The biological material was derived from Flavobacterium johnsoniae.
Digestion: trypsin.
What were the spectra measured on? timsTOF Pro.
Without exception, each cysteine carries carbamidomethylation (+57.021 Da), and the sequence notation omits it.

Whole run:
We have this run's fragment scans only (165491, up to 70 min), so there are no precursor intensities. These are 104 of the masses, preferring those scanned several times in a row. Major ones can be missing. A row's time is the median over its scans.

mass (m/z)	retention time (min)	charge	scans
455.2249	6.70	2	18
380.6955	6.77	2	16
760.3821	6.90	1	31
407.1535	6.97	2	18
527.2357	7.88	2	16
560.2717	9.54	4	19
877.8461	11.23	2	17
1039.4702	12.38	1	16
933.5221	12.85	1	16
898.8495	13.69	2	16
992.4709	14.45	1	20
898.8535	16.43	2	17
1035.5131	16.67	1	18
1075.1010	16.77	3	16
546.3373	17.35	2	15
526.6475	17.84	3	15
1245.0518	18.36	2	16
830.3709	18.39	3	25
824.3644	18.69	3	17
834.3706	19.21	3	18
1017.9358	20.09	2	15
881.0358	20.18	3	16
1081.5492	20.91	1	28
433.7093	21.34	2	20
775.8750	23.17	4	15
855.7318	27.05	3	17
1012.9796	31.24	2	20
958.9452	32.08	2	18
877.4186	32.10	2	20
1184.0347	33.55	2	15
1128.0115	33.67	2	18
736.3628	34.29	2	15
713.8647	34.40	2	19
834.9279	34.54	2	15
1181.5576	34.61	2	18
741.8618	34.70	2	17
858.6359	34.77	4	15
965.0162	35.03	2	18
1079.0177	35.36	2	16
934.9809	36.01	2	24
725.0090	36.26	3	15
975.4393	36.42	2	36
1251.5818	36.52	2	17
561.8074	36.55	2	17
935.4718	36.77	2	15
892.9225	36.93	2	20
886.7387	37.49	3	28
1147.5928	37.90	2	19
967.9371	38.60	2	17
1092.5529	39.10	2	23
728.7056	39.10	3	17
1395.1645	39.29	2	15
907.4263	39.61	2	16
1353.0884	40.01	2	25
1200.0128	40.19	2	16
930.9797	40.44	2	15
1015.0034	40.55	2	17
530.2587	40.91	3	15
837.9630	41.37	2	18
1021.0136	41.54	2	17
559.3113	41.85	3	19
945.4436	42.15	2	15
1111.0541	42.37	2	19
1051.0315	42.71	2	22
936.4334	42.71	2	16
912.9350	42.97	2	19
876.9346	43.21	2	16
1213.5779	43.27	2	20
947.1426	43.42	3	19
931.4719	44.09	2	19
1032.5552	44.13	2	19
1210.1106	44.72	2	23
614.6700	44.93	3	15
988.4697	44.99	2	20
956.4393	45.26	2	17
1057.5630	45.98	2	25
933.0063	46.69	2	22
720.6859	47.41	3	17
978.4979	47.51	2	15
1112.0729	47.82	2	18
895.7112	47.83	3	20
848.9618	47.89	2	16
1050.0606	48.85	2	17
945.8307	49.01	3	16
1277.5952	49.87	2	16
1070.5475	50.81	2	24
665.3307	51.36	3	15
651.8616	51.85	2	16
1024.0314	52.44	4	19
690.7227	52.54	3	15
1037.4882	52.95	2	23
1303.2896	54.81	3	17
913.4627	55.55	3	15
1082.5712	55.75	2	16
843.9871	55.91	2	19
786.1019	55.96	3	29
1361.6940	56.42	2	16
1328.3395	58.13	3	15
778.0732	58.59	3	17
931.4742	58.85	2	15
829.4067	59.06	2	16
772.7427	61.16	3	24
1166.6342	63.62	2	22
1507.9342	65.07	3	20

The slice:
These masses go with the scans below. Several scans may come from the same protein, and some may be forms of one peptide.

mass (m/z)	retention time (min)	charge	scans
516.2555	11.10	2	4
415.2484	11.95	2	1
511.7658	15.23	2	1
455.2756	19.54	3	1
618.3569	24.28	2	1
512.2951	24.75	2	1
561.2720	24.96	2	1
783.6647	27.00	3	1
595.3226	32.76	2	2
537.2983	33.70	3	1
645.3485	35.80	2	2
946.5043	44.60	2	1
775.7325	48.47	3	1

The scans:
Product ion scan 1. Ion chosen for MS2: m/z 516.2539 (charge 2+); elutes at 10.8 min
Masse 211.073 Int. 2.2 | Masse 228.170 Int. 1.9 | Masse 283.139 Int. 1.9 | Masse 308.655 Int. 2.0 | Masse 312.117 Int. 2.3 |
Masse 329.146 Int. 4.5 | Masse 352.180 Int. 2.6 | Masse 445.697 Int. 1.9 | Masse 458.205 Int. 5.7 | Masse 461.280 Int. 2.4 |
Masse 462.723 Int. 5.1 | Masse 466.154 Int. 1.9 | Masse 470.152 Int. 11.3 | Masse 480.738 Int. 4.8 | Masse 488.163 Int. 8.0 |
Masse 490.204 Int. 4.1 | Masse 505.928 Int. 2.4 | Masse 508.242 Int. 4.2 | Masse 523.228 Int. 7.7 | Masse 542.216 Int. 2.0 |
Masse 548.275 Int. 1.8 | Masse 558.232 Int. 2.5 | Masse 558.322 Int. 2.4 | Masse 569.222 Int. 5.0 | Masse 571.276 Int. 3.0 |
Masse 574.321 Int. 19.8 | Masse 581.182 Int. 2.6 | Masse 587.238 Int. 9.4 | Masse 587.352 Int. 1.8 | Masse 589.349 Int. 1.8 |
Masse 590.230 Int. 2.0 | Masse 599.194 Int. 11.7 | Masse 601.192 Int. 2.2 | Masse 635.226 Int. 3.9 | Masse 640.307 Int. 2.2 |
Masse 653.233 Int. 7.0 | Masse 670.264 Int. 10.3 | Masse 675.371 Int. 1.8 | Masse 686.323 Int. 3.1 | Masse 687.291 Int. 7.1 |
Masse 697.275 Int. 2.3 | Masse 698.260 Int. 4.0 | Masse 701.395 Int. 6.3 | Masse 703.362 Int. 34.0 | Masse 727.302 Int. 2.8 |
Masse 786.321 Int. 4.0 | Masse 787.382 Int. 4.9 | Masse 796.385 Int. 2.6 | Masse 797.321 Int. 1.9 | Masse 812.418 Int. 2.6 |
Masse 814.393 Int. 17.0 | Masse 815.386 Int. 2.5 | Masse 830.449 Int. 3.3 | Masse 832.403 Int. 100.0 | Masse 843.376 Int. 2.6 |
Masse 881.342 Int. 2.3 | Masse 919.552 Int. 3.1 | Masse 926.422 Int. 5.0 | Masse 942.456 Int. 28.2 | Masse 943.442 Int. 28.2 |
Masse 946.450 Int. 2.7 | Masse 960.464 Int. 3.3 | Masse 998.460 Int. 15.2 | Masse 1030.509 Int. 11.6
Call: AQEENDVVK (99%)
Identified fragments: y5 574.321 | y6 +E 703.362 | y6++ 352.180 | y7 +E 832.403 | y8 +Q 960.464 | y8++ 480.738 | b3 +AQE 329.146 | b7 786.321 | y2-H2O 228.170 | y7-H2O 814.393 | y7-NH3 815.386 | y8-H2O 942.456 | y8-NH3 943.442 | b3-NH3 312.117 | internal EEND 488.163

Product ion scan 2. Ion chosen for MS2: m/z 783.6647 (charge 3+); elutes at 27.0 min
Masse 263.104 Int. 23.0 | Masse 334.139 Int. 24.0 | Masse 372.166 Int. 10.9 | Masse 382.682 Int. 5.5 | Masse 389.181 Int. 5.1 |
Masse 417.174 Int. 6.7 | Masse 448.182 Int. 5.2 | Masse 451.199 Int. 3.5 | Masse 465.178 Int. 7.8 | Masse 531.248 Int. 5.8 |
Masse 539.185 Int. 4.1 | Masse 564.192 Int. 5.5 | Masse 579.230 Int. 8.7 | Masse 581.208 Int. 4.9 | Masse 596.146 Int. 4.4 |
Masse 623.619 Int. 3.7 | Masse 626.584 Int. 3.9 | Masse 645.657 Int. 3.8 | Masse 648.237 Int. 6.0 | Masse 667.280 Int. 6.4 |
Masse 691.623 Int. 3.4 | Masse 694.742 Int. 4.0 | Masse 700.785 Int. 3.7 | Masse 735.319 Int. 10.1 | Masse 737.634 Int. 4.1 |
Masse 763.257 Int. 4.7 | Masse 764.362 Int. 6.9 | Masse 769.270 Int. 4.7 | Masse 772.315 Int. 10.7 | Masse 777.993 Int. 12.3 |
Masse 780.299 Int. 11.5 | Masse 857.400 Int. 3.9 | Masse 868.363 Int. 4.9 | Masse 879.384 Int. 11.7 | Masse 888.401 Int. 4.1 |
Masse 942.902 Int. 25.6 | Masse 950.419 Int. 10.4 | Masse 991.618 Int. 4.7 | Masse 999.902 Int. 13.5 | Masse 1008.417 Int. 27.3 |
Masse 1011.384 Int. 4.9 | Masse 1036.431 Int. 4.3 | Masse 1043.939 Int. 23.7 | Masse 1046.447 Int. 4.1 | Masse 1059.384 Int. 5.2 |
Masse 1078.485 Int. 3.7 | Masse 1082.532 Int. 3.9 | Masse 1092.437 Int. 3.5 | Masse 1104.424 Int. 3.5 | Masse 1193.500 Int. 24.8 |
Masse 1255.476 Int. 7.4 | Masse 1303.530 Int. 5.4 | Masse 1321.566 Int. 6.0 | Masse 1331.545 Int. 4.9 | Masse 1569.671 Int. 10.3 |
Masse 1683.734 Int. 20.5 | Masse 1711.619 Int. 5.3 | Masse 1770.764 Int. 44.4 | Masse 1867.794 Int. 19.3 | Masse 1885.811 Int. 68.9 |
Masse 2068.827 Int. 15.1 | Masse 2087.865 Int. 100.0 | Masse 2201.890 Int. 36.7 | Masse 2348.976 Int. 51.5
Call: FDAMNSNTFQDQADSEHTYK (99%)
Identified fragments: y6 764.362 | y6++ 382.682 | y7 +D 879.384 | y8 +A 950.419 | y9 +Q 1078.485 | y10 +D 1193.500 | y11 +Q 1321.566 | y13 +TF 1569.671 | y14 +N 1683.734 | y15 +S 1770.764 | y16++ +N 942.902 | y17++ +M 1008.417 | y18++ +A 1043.939 | y19 +D 2201.890 | b2 +FD 263.104 | b3 +A 334.139 | b4 +M 465.178 | b5 +N 579.230 | b7 +SN 780.299 | y4-NH3 531.248 | y11-H2O 1303.530 | y16-NH3 1867.794 | y17-NH3++ 999.902 | y18-H2O 2068.827 | y19-H2O++ 1092.437 | b6-H2O 648.237 | b7-NH3 763.257 | b9-NH3 1011.384 | prec-NH3+++ 777.993 | prec 2348.976 | internal NSNT 417.174

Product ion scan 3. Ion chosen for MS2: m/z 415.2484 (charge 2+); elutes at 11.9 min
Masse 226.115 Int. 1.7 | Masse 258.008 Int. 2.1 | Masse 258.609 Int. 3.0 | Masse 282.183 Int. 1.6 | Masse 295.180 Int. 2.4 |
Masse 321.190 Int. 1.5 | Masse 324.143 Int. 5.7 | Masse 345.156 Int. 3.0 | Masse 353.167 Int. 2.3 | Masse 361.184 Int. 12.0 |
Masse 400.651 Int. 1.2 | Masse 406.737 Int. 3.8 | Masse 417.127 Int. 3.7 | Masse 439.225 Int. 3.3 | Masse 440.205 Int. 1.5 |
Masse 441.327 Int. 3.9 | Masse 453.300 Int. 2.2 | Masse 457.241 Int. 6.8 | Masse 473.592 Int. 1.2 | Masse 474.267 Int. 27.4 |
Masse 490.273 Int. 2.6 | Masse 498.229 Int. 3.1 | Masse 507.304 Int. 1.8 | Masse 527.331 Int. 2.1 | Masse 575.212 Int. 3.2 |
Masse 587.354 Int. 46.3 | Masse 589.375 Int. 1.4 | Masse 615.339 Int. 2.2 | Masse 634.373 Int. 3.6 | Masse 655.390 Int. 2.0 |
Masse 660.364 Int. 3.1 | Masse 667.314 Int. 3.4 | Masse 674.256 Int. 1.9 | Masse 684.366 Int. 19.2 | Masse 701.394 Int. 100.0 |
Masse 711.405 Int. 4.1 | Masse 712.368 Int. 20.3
Call: KNLIGER (99%)
Identified fragments: y3 +GER 361.184 | y4 +I 474.267 | y5 +L 587.354 | y6 +N 701.394 | b6 655.390 | y4-NH3 457.241 | y6-NH3 684.366 | b2-NH3 226.115 | prec-NH3++ 406.737

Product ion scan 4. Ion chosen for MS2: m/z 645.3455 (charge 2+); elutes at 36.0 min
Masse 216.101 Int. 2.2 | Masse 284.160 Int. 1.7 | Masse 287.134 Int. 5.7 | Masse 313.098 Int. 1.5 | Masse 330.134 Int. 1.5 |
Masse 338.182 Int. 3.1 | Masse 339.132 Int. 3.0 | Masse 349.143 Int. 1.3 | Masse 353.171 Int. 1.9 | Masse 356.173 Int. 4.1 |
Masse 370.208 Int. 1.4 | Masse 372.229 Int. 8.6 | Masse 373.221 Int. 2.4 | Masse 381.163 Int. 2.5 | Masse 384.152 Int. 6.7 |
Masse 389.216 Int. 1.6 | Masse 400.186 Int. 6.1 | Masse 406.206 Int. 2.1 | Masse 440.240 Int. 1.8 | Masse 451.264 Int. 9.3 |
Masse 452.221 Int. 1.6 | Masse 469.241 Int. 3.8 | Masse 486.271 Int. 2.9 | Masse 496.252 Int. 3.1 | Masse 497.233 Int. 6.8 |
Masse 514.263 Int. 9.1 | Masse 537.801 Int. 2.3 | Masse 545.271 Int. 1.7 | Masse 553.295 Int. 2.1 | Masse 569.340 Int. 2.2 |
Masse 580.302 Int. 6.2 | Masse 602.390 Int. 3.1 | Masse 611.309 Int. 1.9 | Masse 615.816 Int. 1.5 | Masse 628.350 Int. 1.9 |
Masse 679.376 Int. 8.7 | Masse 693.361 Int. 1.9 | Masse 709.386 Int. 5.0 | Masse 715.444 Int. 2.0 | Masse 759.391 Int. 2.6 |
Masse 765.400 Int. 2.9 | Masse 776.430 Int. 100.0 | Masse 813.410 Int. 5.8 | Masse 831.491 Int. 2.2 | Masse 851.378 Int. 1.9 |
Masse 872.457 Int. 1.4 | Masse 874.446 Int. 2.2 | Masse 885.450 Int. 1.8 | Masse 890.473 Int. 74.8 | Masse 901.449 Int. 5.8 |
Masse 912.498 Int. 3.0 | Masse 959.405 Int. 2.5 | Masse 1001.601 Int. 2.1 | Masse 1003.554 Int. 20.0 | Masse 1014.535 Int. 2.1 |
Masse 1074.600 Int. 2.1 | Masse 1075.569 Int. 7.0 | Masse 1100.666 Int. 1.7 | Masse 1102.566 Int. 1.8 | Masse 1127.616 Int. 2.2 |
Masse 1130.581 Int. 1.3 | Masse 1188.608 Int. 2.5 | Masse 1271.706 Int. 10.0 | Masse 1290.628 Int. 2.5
Call: SGAALNPVELYR (99%)
Identified fragments: y2 +YR 338.182 | y3 +L 451.264 | y4 +E 580.302 | y5 +V 679.376 | y6 +P 776.430 | y7 +N 890.473 | y8 +L 1003.554 | y9 +A 1074.600 | y9++ 537.801 | b3 +SGA 216.101 | b4 +A 287.134 | b6 +LN 514.263 | b7 +P 611.309 | y6-NH3 759.391 | y7-H2O 872.457 | y10-H2O 1127.616 | b6-H2O 496.252 | b6-NH3 497.233 | b8-NH3 693.361 | internal AALN 370.208

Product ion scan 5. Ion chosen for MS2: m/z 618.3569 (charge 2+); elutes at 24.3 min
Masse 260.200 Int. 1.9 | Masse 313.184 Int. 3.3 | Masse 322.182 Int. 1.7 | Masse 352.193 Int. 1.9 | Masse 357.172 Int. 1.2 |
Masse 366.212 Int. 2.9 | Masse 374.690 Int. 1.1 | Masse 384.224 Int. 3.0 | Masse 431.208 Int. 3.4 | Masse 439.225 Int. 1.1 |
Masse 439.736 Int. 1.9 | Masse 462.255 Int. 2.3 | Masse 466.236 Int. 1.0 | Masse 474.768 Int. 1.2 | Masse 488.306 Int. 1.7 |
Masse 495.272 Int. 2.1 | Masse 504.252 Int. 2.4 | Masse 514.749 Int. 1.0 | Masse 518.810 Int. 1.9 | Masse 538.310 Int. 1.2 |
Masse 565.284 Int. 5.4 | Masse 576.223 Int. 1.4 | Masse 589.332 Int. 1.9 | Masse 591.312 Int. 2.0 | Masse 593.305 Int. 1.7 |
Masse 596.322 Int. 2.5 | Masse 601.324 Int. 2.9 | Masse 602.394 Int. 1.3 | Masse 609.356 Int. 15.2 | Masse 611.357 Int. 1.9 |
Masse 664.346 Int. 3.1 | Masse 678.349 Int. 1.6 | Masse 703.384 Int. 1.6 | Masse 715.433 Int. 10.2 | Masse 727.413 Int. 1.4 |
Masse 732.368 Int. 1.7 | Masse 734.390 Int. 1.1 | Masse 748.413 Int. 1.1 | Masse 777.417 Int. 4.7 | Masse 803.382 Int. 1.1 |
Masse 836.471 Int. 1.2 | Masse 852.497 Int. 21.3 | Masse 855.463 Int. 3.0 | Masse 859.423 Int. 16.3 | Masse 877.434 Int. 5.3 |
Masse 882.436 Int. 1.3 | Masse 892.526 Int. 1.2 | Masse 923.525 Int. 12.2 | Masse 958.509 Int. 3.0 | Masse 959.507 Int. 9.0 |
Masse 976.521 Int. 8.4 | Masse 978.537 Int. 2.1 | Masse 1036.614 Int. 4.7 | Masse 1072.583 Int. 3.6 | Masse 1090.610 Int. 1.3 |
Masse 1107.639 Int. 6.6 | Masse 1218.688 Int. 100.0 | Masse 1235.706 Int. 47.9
Call: QAIAHNIEVIK (99%)
Identified fragments: y2 +IK 260.200 | y4 +EV 488.306 | y6 +NI 715.433 | y7 +H 852.497 | y8 +A 923.525 | y9 +I 1036.614 | y9++ 518.810 | y10 +A 1107.639 | b3 +QAI 313.184 | b4 +A 384.224 | b7 +HNI 748.413 | b8++ +E 439.225 | b9 +V 976.521 | y10-NH3 1090.610 | b4-H2O 366.212 | b5-NH3 504.252 | b9-H2O 958.509 | b9-NH3 959.507 | b10-NH3 1072.583 | prec-H2O++ 609.356 | prec 1235.706

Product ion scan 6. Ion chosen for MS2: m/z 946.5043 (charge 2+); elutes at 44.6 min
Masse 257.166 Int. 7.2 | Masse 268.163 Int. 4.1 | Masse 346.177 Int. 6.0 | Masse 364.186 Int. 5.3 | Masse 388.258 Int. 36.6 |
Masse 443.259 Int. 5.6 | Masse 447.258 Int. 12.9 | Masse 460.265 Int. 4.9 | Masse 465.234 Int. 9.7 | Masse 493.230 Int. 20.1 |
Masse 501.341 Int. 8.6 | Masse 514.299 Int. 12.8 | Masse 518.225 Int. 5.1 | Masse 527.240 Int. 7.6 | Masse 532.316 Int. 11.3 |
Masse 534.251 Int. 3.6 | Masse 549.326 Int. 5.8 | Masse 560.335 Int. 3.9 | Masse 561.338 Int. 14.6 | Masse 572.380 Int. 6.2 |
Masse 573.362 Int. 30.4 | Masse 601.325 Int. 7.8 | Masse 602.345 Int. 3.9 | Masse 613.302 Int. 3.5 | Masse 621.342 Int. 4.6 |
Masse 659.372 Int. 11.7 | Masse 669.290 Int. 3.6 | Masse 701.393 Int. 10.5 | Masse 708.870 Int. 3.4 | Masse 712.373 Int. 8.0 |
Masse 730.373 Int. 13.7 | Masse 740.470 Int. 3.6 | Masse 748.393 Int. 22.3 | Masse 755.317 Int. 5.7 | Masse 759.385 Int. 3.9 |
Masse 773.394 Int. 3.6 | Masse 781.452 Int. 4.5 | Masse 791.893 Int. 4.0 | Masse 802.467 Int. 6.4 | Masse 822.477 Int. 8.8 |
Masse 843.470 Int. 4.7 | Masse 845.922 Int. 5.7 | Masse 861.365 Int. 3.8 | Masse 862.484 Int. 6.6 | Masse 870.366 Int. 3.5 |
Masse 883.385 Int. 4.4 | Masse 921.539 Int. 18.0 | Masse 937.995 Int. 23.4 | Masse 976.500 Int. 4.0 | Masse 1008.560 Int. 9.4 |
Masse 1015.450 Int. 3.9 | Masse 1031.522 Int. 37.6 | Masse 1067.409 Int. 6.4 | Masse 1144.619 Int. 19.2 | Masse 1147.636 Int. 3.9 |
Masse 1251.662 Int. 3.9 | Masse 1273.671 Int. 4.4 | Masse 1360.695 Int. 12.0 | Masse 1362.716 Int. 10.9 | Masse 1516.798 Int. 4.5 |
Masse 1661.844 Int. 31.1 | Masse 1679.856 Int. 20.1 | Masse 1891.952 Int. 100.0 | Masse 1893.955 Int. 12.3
Call: LVFTASEIDNTEAIIQK (99%)
Identified fragments: y3 +IQK 388.258 | y4 +I 501.341 | y5 +A 572.380 | y7 +TE 802.467 | y10 +IDN 1144.619 | y11 +E 1273.671 | y12 +S 1360.695 | y15 +FTA 1679.856 | b5 532.316 | b7 +SE 748.393 | b9 +ID 976.500 | y15-H2O 1661.844 | b4-H2O 443.259 | b5-H2O 514.299 | b7-H2O 730.373 | b8-H2O 843.470 | prec-NH3++ 937.995
Probable second peptide in the scan: LSYEFDQSVYVINSVK, charge 2, m/z 945.98; its peaks: b3 364.186 | y4 447.258 | b4 493.230 | y7 822.477 | b7 883.385 | y8 921.539 | y11 1251.662

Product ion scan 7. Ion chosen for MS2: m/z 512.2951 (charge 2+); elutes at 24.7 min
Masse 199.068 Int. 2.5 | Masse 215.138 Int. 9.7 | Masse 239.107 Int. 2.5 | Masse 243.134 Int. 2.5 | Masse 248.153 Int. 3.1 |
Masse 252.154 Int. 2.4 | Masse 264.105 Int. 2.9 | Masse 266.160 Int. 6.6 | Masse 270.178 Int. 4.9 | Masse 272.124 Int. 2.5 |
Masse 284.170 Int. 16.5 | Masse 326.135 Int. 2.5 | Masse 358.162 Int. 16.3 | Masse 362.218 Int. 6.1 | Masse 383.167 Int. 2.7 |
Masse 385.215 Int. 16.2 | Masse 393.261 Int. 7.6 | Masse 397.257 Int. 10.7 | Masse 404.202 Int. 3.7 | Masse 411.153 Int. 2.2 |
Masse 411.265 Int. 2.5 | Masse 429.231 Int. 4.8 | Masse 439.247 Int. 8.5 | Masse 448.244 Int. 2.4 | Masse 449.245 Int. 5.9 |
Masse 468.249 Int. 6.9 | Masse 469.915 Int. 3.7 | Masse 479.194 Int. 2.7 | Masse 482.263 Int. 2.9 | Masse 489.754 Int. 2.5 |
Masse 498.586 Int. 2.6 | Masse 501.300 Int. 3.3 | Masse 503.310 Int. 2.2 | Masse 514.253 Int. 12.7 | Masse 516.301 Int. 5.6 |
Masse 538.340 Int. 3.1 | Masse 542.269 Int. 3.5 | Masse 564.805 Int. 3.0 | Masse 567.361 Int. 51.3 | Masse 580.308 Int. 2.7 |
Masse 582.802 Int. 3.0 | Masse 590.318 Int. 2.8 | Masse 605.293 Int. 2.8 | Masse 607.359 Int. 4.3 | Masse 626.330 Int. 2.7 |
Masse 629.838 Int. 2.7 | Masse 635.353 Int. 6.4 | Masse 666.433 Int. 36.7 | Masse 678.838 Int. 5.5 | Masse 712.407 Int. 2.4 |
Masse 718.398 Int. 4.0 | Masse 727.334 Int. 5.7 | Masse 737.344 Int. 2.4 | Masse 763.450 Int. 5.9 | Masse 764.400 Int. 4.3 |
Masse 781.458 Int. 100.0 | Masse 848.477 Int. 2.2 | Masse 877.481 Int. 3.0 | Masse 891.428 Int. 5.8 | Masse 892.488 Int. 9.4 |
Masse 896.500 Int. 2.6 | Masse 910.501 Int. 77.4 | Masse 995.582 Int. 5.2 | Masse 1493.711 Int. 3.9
Call: IEDVGLLHK (99%)
Identified fragments: y2 +HK 284.170 | y3 +L 397.257 | y5 +GL 567.361 | y6 +V 666.433 | y7 +D 781.458 | y8 +E 910.501 | b2 +IE 243.134 | b3 +D 358.162 | b5 +VG 514.253 | b8 +LLH 877.481 | b8++ 439.247 | y2-H2O 266.160 | y7-H2O 763.450 | y8-H2O 892.488 | a2 215.138 | internal DVG 272.124

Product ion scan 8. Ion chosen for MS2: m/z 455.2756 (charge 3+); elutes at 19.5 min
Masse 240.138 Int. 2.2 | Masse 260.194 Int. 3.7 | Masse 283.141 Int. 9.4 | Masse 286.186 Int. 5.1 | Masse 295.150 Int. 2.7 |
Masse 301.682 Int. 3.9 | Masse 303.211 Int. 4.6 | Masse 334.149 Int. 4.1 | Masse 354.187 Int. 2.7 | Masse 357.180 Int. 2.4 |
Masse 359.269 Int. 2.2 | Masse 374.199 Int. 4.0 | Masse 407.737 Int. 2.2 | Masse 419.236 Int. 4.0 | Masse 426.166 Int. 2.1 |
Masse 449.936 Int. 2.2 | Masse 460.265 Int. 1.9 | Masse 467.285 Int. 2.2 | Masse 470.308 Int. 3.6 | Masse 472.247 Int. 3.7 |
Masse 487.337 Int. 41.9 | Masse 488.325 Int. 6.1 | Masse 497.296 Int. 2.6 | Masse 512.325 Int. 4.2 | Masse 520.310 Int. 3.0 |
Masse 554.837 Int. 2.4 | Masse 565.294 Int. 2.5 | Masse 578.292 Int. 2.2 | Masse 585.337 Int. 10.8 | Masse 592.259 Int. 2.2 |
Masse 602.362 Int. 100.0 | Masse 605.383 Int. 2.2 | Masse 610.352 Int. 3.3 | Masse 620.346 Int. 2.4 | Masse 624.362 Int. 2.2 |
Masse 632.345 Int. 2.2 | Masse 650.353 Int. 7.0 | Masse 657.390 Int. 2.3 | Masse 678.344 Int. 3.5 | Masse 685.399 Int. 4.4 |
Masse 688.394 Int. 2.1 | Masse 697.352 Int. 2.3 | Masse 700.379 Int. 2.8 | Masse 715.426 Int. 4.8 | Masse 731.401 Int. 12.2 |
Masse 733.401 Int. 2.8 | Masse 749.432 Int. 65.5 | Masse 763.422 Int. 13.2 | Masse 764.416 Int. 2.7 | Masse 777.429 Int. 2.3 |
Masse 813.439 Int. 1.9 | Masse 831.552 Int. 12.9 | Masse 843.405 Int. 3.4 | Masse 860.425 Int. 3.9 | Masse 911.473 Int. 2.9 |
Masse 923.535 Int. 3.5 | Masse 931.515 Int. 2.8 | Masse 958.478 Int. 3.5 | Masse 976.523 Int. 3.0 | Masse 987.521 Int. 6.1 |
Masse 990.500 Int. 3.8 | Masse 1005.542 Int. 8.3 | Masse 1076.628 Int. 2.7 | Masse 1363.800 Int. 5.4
Against scan 5, this peptide measures about 128.11 Da heavier. Shared peaks include scan 5's y2, y6 and y8. Moved by the same mass: scan 5's b4 to 512.325 (b5 here).
Call: KQAIAHNIEVIK (90%)
Identified fragments: y2 +IK 260.194 | y3 +V 359.269 | y6 +NIE 715.426 | y8 +AH 923.535 | b5 512.325 | b7 +HN 763.422 | b9 +IE 1005.542 | b2-NH3 240.138 | b6-NH3 632.345 | b9-H2O 987.521 | prec 1363.800

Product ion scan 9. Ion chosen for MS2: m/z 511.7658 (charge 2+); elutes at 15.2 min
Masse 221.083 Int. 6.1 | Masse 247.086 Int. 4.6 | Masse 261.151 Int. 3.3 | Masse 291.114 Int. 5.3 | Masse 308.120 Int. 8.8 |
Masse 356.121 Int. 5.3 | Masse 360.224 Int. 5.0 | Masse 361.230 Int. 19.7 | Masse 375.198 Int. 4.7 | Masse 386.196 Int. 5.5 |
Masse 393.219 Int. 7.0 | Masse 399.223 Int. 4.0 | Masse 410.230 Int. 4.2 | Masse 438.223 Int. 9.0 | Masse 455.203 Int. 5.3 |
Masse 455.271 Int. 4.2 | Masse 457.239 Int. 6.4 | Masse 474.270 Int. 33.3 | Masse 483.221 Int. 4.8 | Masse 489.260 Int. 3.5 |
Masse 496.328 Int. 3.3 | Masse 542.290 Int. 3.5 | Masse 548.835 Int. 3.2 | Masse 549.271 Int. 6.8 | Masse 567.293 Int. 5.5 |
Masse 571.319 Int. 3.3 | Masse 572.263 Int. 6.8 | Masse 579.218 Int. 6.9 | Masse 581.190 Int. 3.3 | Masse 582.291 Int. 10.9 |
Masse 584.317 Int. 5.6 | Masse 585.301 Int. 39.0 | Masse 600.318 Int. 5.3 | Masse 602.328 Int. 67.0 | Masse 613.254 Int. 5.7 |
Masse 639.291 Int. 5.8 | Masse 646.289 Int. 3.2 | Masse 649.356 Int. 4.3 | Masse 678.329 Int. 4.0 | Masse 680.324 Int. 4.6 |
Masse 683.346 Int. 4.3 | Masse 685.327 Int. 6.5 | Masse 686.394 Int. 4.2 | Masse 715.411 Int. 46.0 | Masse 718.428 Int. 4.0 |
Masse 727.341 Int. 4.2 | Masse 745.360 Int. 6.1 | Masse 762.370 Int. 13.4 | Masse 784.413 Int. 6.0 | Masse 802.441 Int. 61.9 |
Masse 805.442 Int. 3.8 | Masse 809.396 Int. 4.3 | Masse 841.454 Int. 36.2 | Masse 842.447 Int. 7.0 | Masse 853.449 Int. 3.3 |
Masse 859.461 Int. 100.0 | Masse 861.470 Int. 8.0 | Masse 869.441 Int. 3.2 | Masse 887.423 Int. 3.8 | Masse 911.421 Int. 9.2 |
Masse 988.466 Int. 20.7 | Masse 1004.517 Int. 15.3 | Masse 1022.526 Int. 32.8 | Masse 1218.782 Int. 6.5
Call: YGSLQNVNK (99%)
Identified fragments: y2 +NK 261.151 | y3 +V 360.224 | y4 +N 474.270 | y5 +Q 602.328 | y6 +L 715.411 | y7 +S 802.441 | y8 +G 859.461 | b3 +YGS 308.120 | b5 +LQ 549.271 | b7 +NV 762.370 | y4-NH3 457.239 | y5-NH3 585.301 | y7-NH3++ 393.219 | y8-H2O 841.454 | y8-NH3 842.447 | b6-NH3 646.289 | b7-NH3 745.360 | prec 1022.526

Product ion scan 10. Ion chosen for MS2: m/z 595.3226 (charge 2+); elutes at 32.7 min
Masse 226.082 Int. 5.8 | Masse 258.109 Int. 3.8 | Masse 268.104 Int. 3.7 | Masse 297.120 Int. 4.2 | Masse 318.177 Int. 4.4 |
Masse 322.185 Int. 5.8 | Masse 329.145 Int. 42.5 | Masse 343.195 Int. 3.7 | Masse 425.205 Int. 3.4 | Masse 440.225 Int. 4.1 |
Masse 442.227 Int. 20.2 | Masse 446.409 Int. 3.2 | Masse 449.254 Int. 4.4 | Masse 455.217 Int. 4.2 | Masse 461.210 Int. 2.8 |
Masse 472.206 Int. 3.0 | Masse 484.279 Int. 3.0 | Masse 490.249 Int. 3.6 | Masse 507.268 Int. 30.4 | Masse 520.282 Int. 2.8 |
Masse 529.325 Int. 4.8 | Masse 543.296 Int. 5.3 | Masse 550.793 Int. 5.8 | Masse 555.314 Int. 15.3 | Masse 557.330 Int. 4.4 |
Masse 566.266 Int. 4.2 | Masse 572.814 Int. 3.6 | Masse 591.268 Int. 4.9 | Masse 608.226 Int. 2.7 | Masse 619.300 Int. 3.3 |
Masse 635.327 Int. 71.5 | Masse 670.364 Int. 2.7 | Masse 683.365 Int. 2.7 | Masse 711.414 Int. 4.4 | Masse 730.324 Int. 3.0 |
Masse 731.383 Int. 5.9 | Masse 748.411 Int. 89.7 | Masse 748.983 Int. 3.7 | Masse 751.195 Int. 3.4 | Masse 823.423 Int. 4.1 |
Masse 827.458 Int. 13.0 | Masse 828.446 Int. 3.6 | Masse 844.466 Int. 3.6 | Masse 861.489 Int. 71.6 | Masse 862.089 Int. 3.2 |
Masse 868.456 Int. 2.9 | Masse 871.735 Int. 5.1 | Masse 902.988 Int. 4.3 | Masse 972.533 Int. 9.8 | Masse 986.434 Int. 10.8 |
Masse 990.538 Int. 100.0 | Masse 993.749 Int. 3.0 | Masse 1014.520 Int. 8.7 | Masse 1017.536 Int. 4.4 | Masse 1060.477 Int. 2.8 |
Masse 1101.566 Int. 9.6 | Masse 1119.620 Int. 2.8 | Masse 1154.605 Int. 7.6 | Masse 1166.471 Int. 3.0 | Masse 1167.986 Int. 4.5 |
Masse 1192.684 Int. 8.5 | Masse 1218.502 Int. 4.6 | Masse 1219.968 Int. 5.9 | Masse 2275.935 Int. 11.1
Call: AQEILQNAFR (99%)
Identified fragments: y2 +FR 322.185 | y4 +NA 507.268 | y5 +Q 635.327 | y6 +L 748.411 | y7 +I 861.489 | y8 +E 990.538 | b3 +AQE 329.145 | b4 +I 442.227 | b5 +L 555.314 | b6 +Q 683.365 | b8 +NA 868.456 | y4-NH3 490.249 | y6-NH3 731.383 | y7-NH3 844.466 | y8-H2O 972.533 | y9-NH3 1101.566 | y9-H2O++ 550.793 | b4-NH3 425.205 | internal QE 258.109 | internal QEIL 484.279

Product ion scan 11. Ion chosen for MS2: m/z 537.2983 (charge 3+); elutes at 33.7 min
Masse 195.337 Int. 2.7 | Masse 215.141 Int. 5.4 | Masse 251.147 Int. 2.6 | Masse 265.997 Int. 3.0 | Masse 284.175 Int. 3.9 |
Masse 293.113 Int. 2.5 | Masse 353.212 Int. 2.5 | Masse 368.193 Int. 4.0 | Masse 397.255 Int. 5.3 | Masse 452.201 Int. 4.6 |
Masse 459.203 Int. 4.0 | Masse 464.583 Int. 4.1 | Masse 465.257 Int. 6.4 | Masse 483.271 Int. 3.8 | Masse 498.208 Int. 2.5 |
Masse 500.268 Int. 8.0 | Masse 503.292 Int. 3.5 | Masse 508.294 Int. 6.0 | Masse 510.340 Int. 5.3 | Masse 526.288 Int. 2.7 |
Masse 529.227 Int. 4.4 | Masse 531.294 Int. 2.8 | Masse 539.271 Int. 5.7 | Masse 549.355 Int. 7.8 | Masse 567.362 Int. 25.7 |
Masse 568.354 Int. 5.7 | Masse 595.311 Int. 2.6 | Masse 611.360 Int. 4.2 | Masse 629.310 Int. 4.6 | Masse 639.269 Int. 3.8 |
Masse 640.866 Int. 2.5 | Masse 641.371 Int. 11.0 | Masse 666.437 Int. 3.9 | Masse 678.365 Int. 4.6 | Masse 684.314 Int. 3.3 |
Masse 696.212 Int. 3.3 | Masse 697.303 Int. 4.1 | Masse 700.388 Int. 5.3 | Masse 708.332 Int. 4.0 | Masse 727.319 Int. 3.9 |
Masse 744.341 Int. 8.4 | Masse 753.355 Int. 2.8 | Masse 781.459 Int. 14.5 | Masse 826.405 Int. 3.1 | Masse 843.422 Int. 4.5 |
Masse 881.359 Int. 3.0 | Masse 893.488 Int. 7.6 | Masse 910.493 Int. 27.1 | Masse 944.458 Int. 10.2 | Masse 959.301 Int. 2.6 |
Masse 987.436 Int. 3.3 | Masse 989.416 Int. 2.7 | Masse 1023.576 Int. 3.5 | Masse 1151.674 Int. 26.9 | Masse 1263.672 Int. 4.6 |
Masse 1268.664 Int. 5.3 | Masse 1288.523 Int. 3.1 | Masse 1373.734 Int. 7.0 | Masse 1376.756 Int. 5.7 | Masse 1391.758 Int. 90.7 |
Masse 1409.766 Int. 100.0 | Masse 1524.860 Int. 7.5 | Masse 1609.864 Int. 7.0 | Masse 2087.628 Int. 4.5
Relative to scan 7, the neutral mass is about 586.30 Da heavier. Recurring here: that scan's y2, y3, y5, y6, y7 and y8. Shifted by that mass: scan 7's b3 to 944.458 (b8 here).
Call: SIEEKIEDVGLLHK (99%)
Identified fragments: y2 +HK 284.175 | y3 +L 397.255 | y4 +L 510.340 | y5 +G 567.362 | y6 +V 666.437 | y7 +D 781.459 | y8 +E 910.493 | y9 +I 1023.576 | y10 +K 1151.674 | y11++ +E 640.866 | y12 +E 1409.766 | b4 459.203 | b6 +KI 700.388 | b8 +ED 944.458 | y8-NH3 893.488 | y9-H2O++ 503.292 | y12-H2O 1391.758 | prec-H2O+++ 531.294 | internal IEEK 500.268

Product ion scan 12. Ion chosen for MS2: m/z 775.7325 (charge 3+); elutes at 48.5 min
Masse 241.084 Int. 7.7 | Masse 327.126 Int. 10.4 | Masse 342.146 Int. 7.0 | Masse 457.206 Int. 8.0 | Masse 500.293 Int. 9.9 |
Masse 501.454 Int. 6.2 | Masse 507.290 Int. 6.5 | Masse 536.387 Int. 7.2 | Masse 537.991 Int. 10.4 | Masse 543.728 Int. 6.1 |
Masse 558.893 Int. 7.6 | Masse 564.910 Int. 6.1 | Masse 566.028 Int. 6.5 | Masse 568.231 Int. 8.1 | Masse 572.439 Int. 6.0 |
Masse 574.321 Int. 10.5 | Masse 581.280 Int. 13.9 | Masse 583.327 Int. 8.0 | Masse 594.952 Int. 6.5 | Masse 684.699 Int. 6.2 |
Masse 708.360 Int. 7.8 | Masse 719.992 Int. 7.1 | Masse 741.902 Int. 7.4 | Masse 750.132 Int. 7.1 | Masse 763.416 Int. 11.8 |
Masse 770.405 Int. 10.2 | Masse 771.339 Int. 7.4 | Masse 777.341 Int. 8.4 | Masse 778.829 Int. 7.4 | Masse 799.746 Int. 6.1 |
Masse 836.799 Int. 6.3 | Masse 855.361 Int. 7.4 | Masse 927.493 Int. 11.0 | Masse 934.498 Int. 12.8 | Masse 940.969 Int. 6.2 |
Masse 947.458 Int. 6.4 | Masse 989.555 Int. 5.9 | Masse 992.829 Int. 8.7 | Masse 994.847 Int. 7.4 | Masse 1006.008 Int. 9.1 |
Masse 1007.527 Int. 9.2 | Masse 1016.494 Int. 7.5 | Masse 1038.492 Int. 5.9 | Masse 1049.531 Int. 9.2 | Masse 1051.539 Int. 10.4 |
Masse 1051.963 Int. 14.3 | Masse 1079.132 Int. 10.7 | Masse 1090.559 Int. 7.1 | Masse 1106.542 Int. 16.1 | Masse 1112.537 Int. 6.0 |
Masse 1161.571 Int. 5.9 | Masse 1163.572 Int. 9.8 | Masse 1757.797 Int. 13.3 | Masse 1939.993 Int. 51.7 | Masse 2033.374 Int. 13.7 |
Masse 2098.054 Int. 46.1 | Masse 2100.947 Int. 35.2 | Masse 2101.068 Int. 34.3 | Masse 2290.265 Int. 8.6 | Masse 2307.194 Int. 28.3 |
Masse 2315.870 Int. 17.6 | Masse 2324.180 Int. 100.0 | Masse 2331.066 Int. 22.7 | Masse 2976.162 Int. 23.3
Call: LNSASGAISLHIPWDIPQDYK (90%)
Identified fragments: y9 1161.571 | y9++ 581.280 | y17 1939.993 | y18++ +A 1006.008 | y19 +S 2098.054 | y19++ 1049.531 | y20++ +N 1106.542 | b11 1051.539

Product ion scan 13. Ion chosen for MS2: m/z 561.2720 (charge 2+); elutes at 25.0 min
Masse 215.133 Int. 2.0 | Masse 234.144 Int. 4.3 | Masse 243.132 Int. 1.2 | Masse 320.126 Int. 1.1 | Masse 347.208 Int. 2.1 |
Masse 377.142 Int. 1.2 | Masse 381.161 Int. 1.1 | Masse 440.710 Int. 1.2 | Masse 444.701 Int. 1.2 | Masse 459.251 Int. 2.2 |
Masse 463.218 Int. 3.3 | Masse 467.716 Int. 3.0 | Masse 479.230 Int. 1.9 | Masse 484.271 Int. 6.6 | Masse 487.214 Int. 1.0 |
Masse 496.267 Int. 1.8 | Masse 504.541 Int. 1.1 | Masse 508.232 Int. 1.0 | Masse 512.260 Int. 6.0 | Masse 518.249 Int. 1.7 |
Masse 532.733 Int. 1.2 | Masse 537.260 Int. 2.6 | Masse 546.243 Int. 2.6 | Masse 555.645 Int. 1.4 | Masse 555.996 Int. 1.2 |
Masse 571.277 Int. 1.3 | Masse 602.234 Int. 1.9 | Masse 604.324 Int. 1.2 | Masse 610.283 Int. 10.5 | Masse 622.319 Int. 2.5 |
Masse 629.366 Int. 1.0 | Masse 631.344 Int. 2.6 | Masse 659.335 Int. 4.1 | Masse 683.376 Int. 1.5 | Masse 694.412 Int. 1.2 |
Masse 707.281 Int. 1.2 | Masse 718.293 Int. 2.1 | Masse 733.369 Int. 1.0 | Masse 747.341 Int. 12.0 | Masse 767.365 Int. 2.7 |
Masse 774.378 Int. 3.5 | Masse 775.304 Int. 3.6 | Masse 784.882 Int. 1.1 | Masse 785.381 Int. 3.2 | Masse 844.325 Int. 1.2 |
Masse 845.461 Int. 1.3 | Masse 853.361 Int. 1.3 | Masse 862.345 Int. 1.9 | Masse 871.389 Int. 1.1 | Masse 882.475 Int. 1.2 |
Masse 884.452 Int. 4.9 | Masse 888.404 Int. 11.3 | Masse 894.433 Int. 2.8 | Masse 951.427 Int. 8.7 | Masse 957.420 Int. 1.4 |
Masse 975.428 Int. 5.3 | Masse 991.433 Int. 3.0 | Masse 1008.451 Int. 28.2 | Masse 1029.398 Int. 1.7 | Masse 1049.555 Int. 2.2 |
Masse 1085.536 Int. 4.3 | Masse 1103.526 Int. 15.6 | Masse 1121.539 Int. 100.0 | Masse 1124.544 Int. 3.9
Call: LGGFHFNDSK (99%)
Identified fragments: y2 +SK 234.144 | y4 +ND 463.218 | y5 +F 610.283 | y6 +H 747.341 | y8 +GF 951.427 | y9 +G 1008.451 | b5 512.260 | b6 +F 659.335 | b8 +ND 888.404 | b8++ 444.701 | b9 +S 975.428 | y9-NH3 991.433 | b9-H2O 957.420 | prec 1121.539 | internal FND 377.142 | internal FHFN 546.243

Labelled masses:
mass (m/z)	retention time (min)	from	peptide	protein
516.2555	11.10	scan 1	AQEENDVVK	L-rhamnose isomerase / sugar isomerase (A0A1M5TXK0)
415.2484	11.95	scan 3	KNLIGER	L-rhamnose isomerase / sugar isomerase (A0A1M5TXK0)
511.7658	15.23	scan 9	YGSLQNVNK	L-rhamnose isomerase / sugar isomerase (A0A1M5TXK0)
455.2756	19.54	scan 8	KQAIAHNIEVIK	L-rhamnose isomerase / sugar isomerase (A0A1M5TXK0)
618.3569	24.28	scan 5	QAIAHNIEVIK	L-rhamnose isomerase / sugar isomerase (A0A1M5TXK0)
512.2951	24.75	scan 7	IEDVGLLHK	L-rhamnose isomerase / sugar isomerase (A0A1M5TXK0)
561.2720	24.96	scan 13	LGGFHFNDSK	L-rhamnose isomerase / sugar isomerase (A0A1M5TXK0)
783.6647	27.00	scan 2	FDAMNSNTFQDQADSEHTYK	L-rhamnose isomerase / sugar isomerase (A0A1M5TXK0)
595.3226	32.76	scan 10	AQEILQNAFR	L-rhamnose isomerase / sugar isomerase (A0A1M5TXK0)
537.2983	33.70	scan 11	SIEEKIEDVGLLHK	L-rhamnose isomerase / sugar isomerase (A0A1M5TXK0)
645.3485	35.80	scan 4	SGAALNPVELYR	L-rhamnose isomerase / sugar isomerase (A0A1M5TXK0)
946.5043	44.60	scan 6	LVFTASEIDNTEAIIQK	L-rhamnose isomerase / sugar isomerase (A0A1M5TXK0)
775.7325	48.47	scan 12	LNSASGAISLHIPWDIPQDYK	L-rhamnose isomerase / sugar isomerase (A0A1M5TXK0)

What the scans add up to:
- Scans 1, 2, 3, 4, 5, 6, 7, 8, 9, 10, 11, 12 and 13: 13 peptides of L-rhamnose isomerase / sugar isomerase (SAMN05444388_11284, A0A1M5TXK0). These scans cover residues 23-39, 70-104, 117-145, 149-160, 271-280, 360-378, 392-403 and 409-415 of its 424 residues.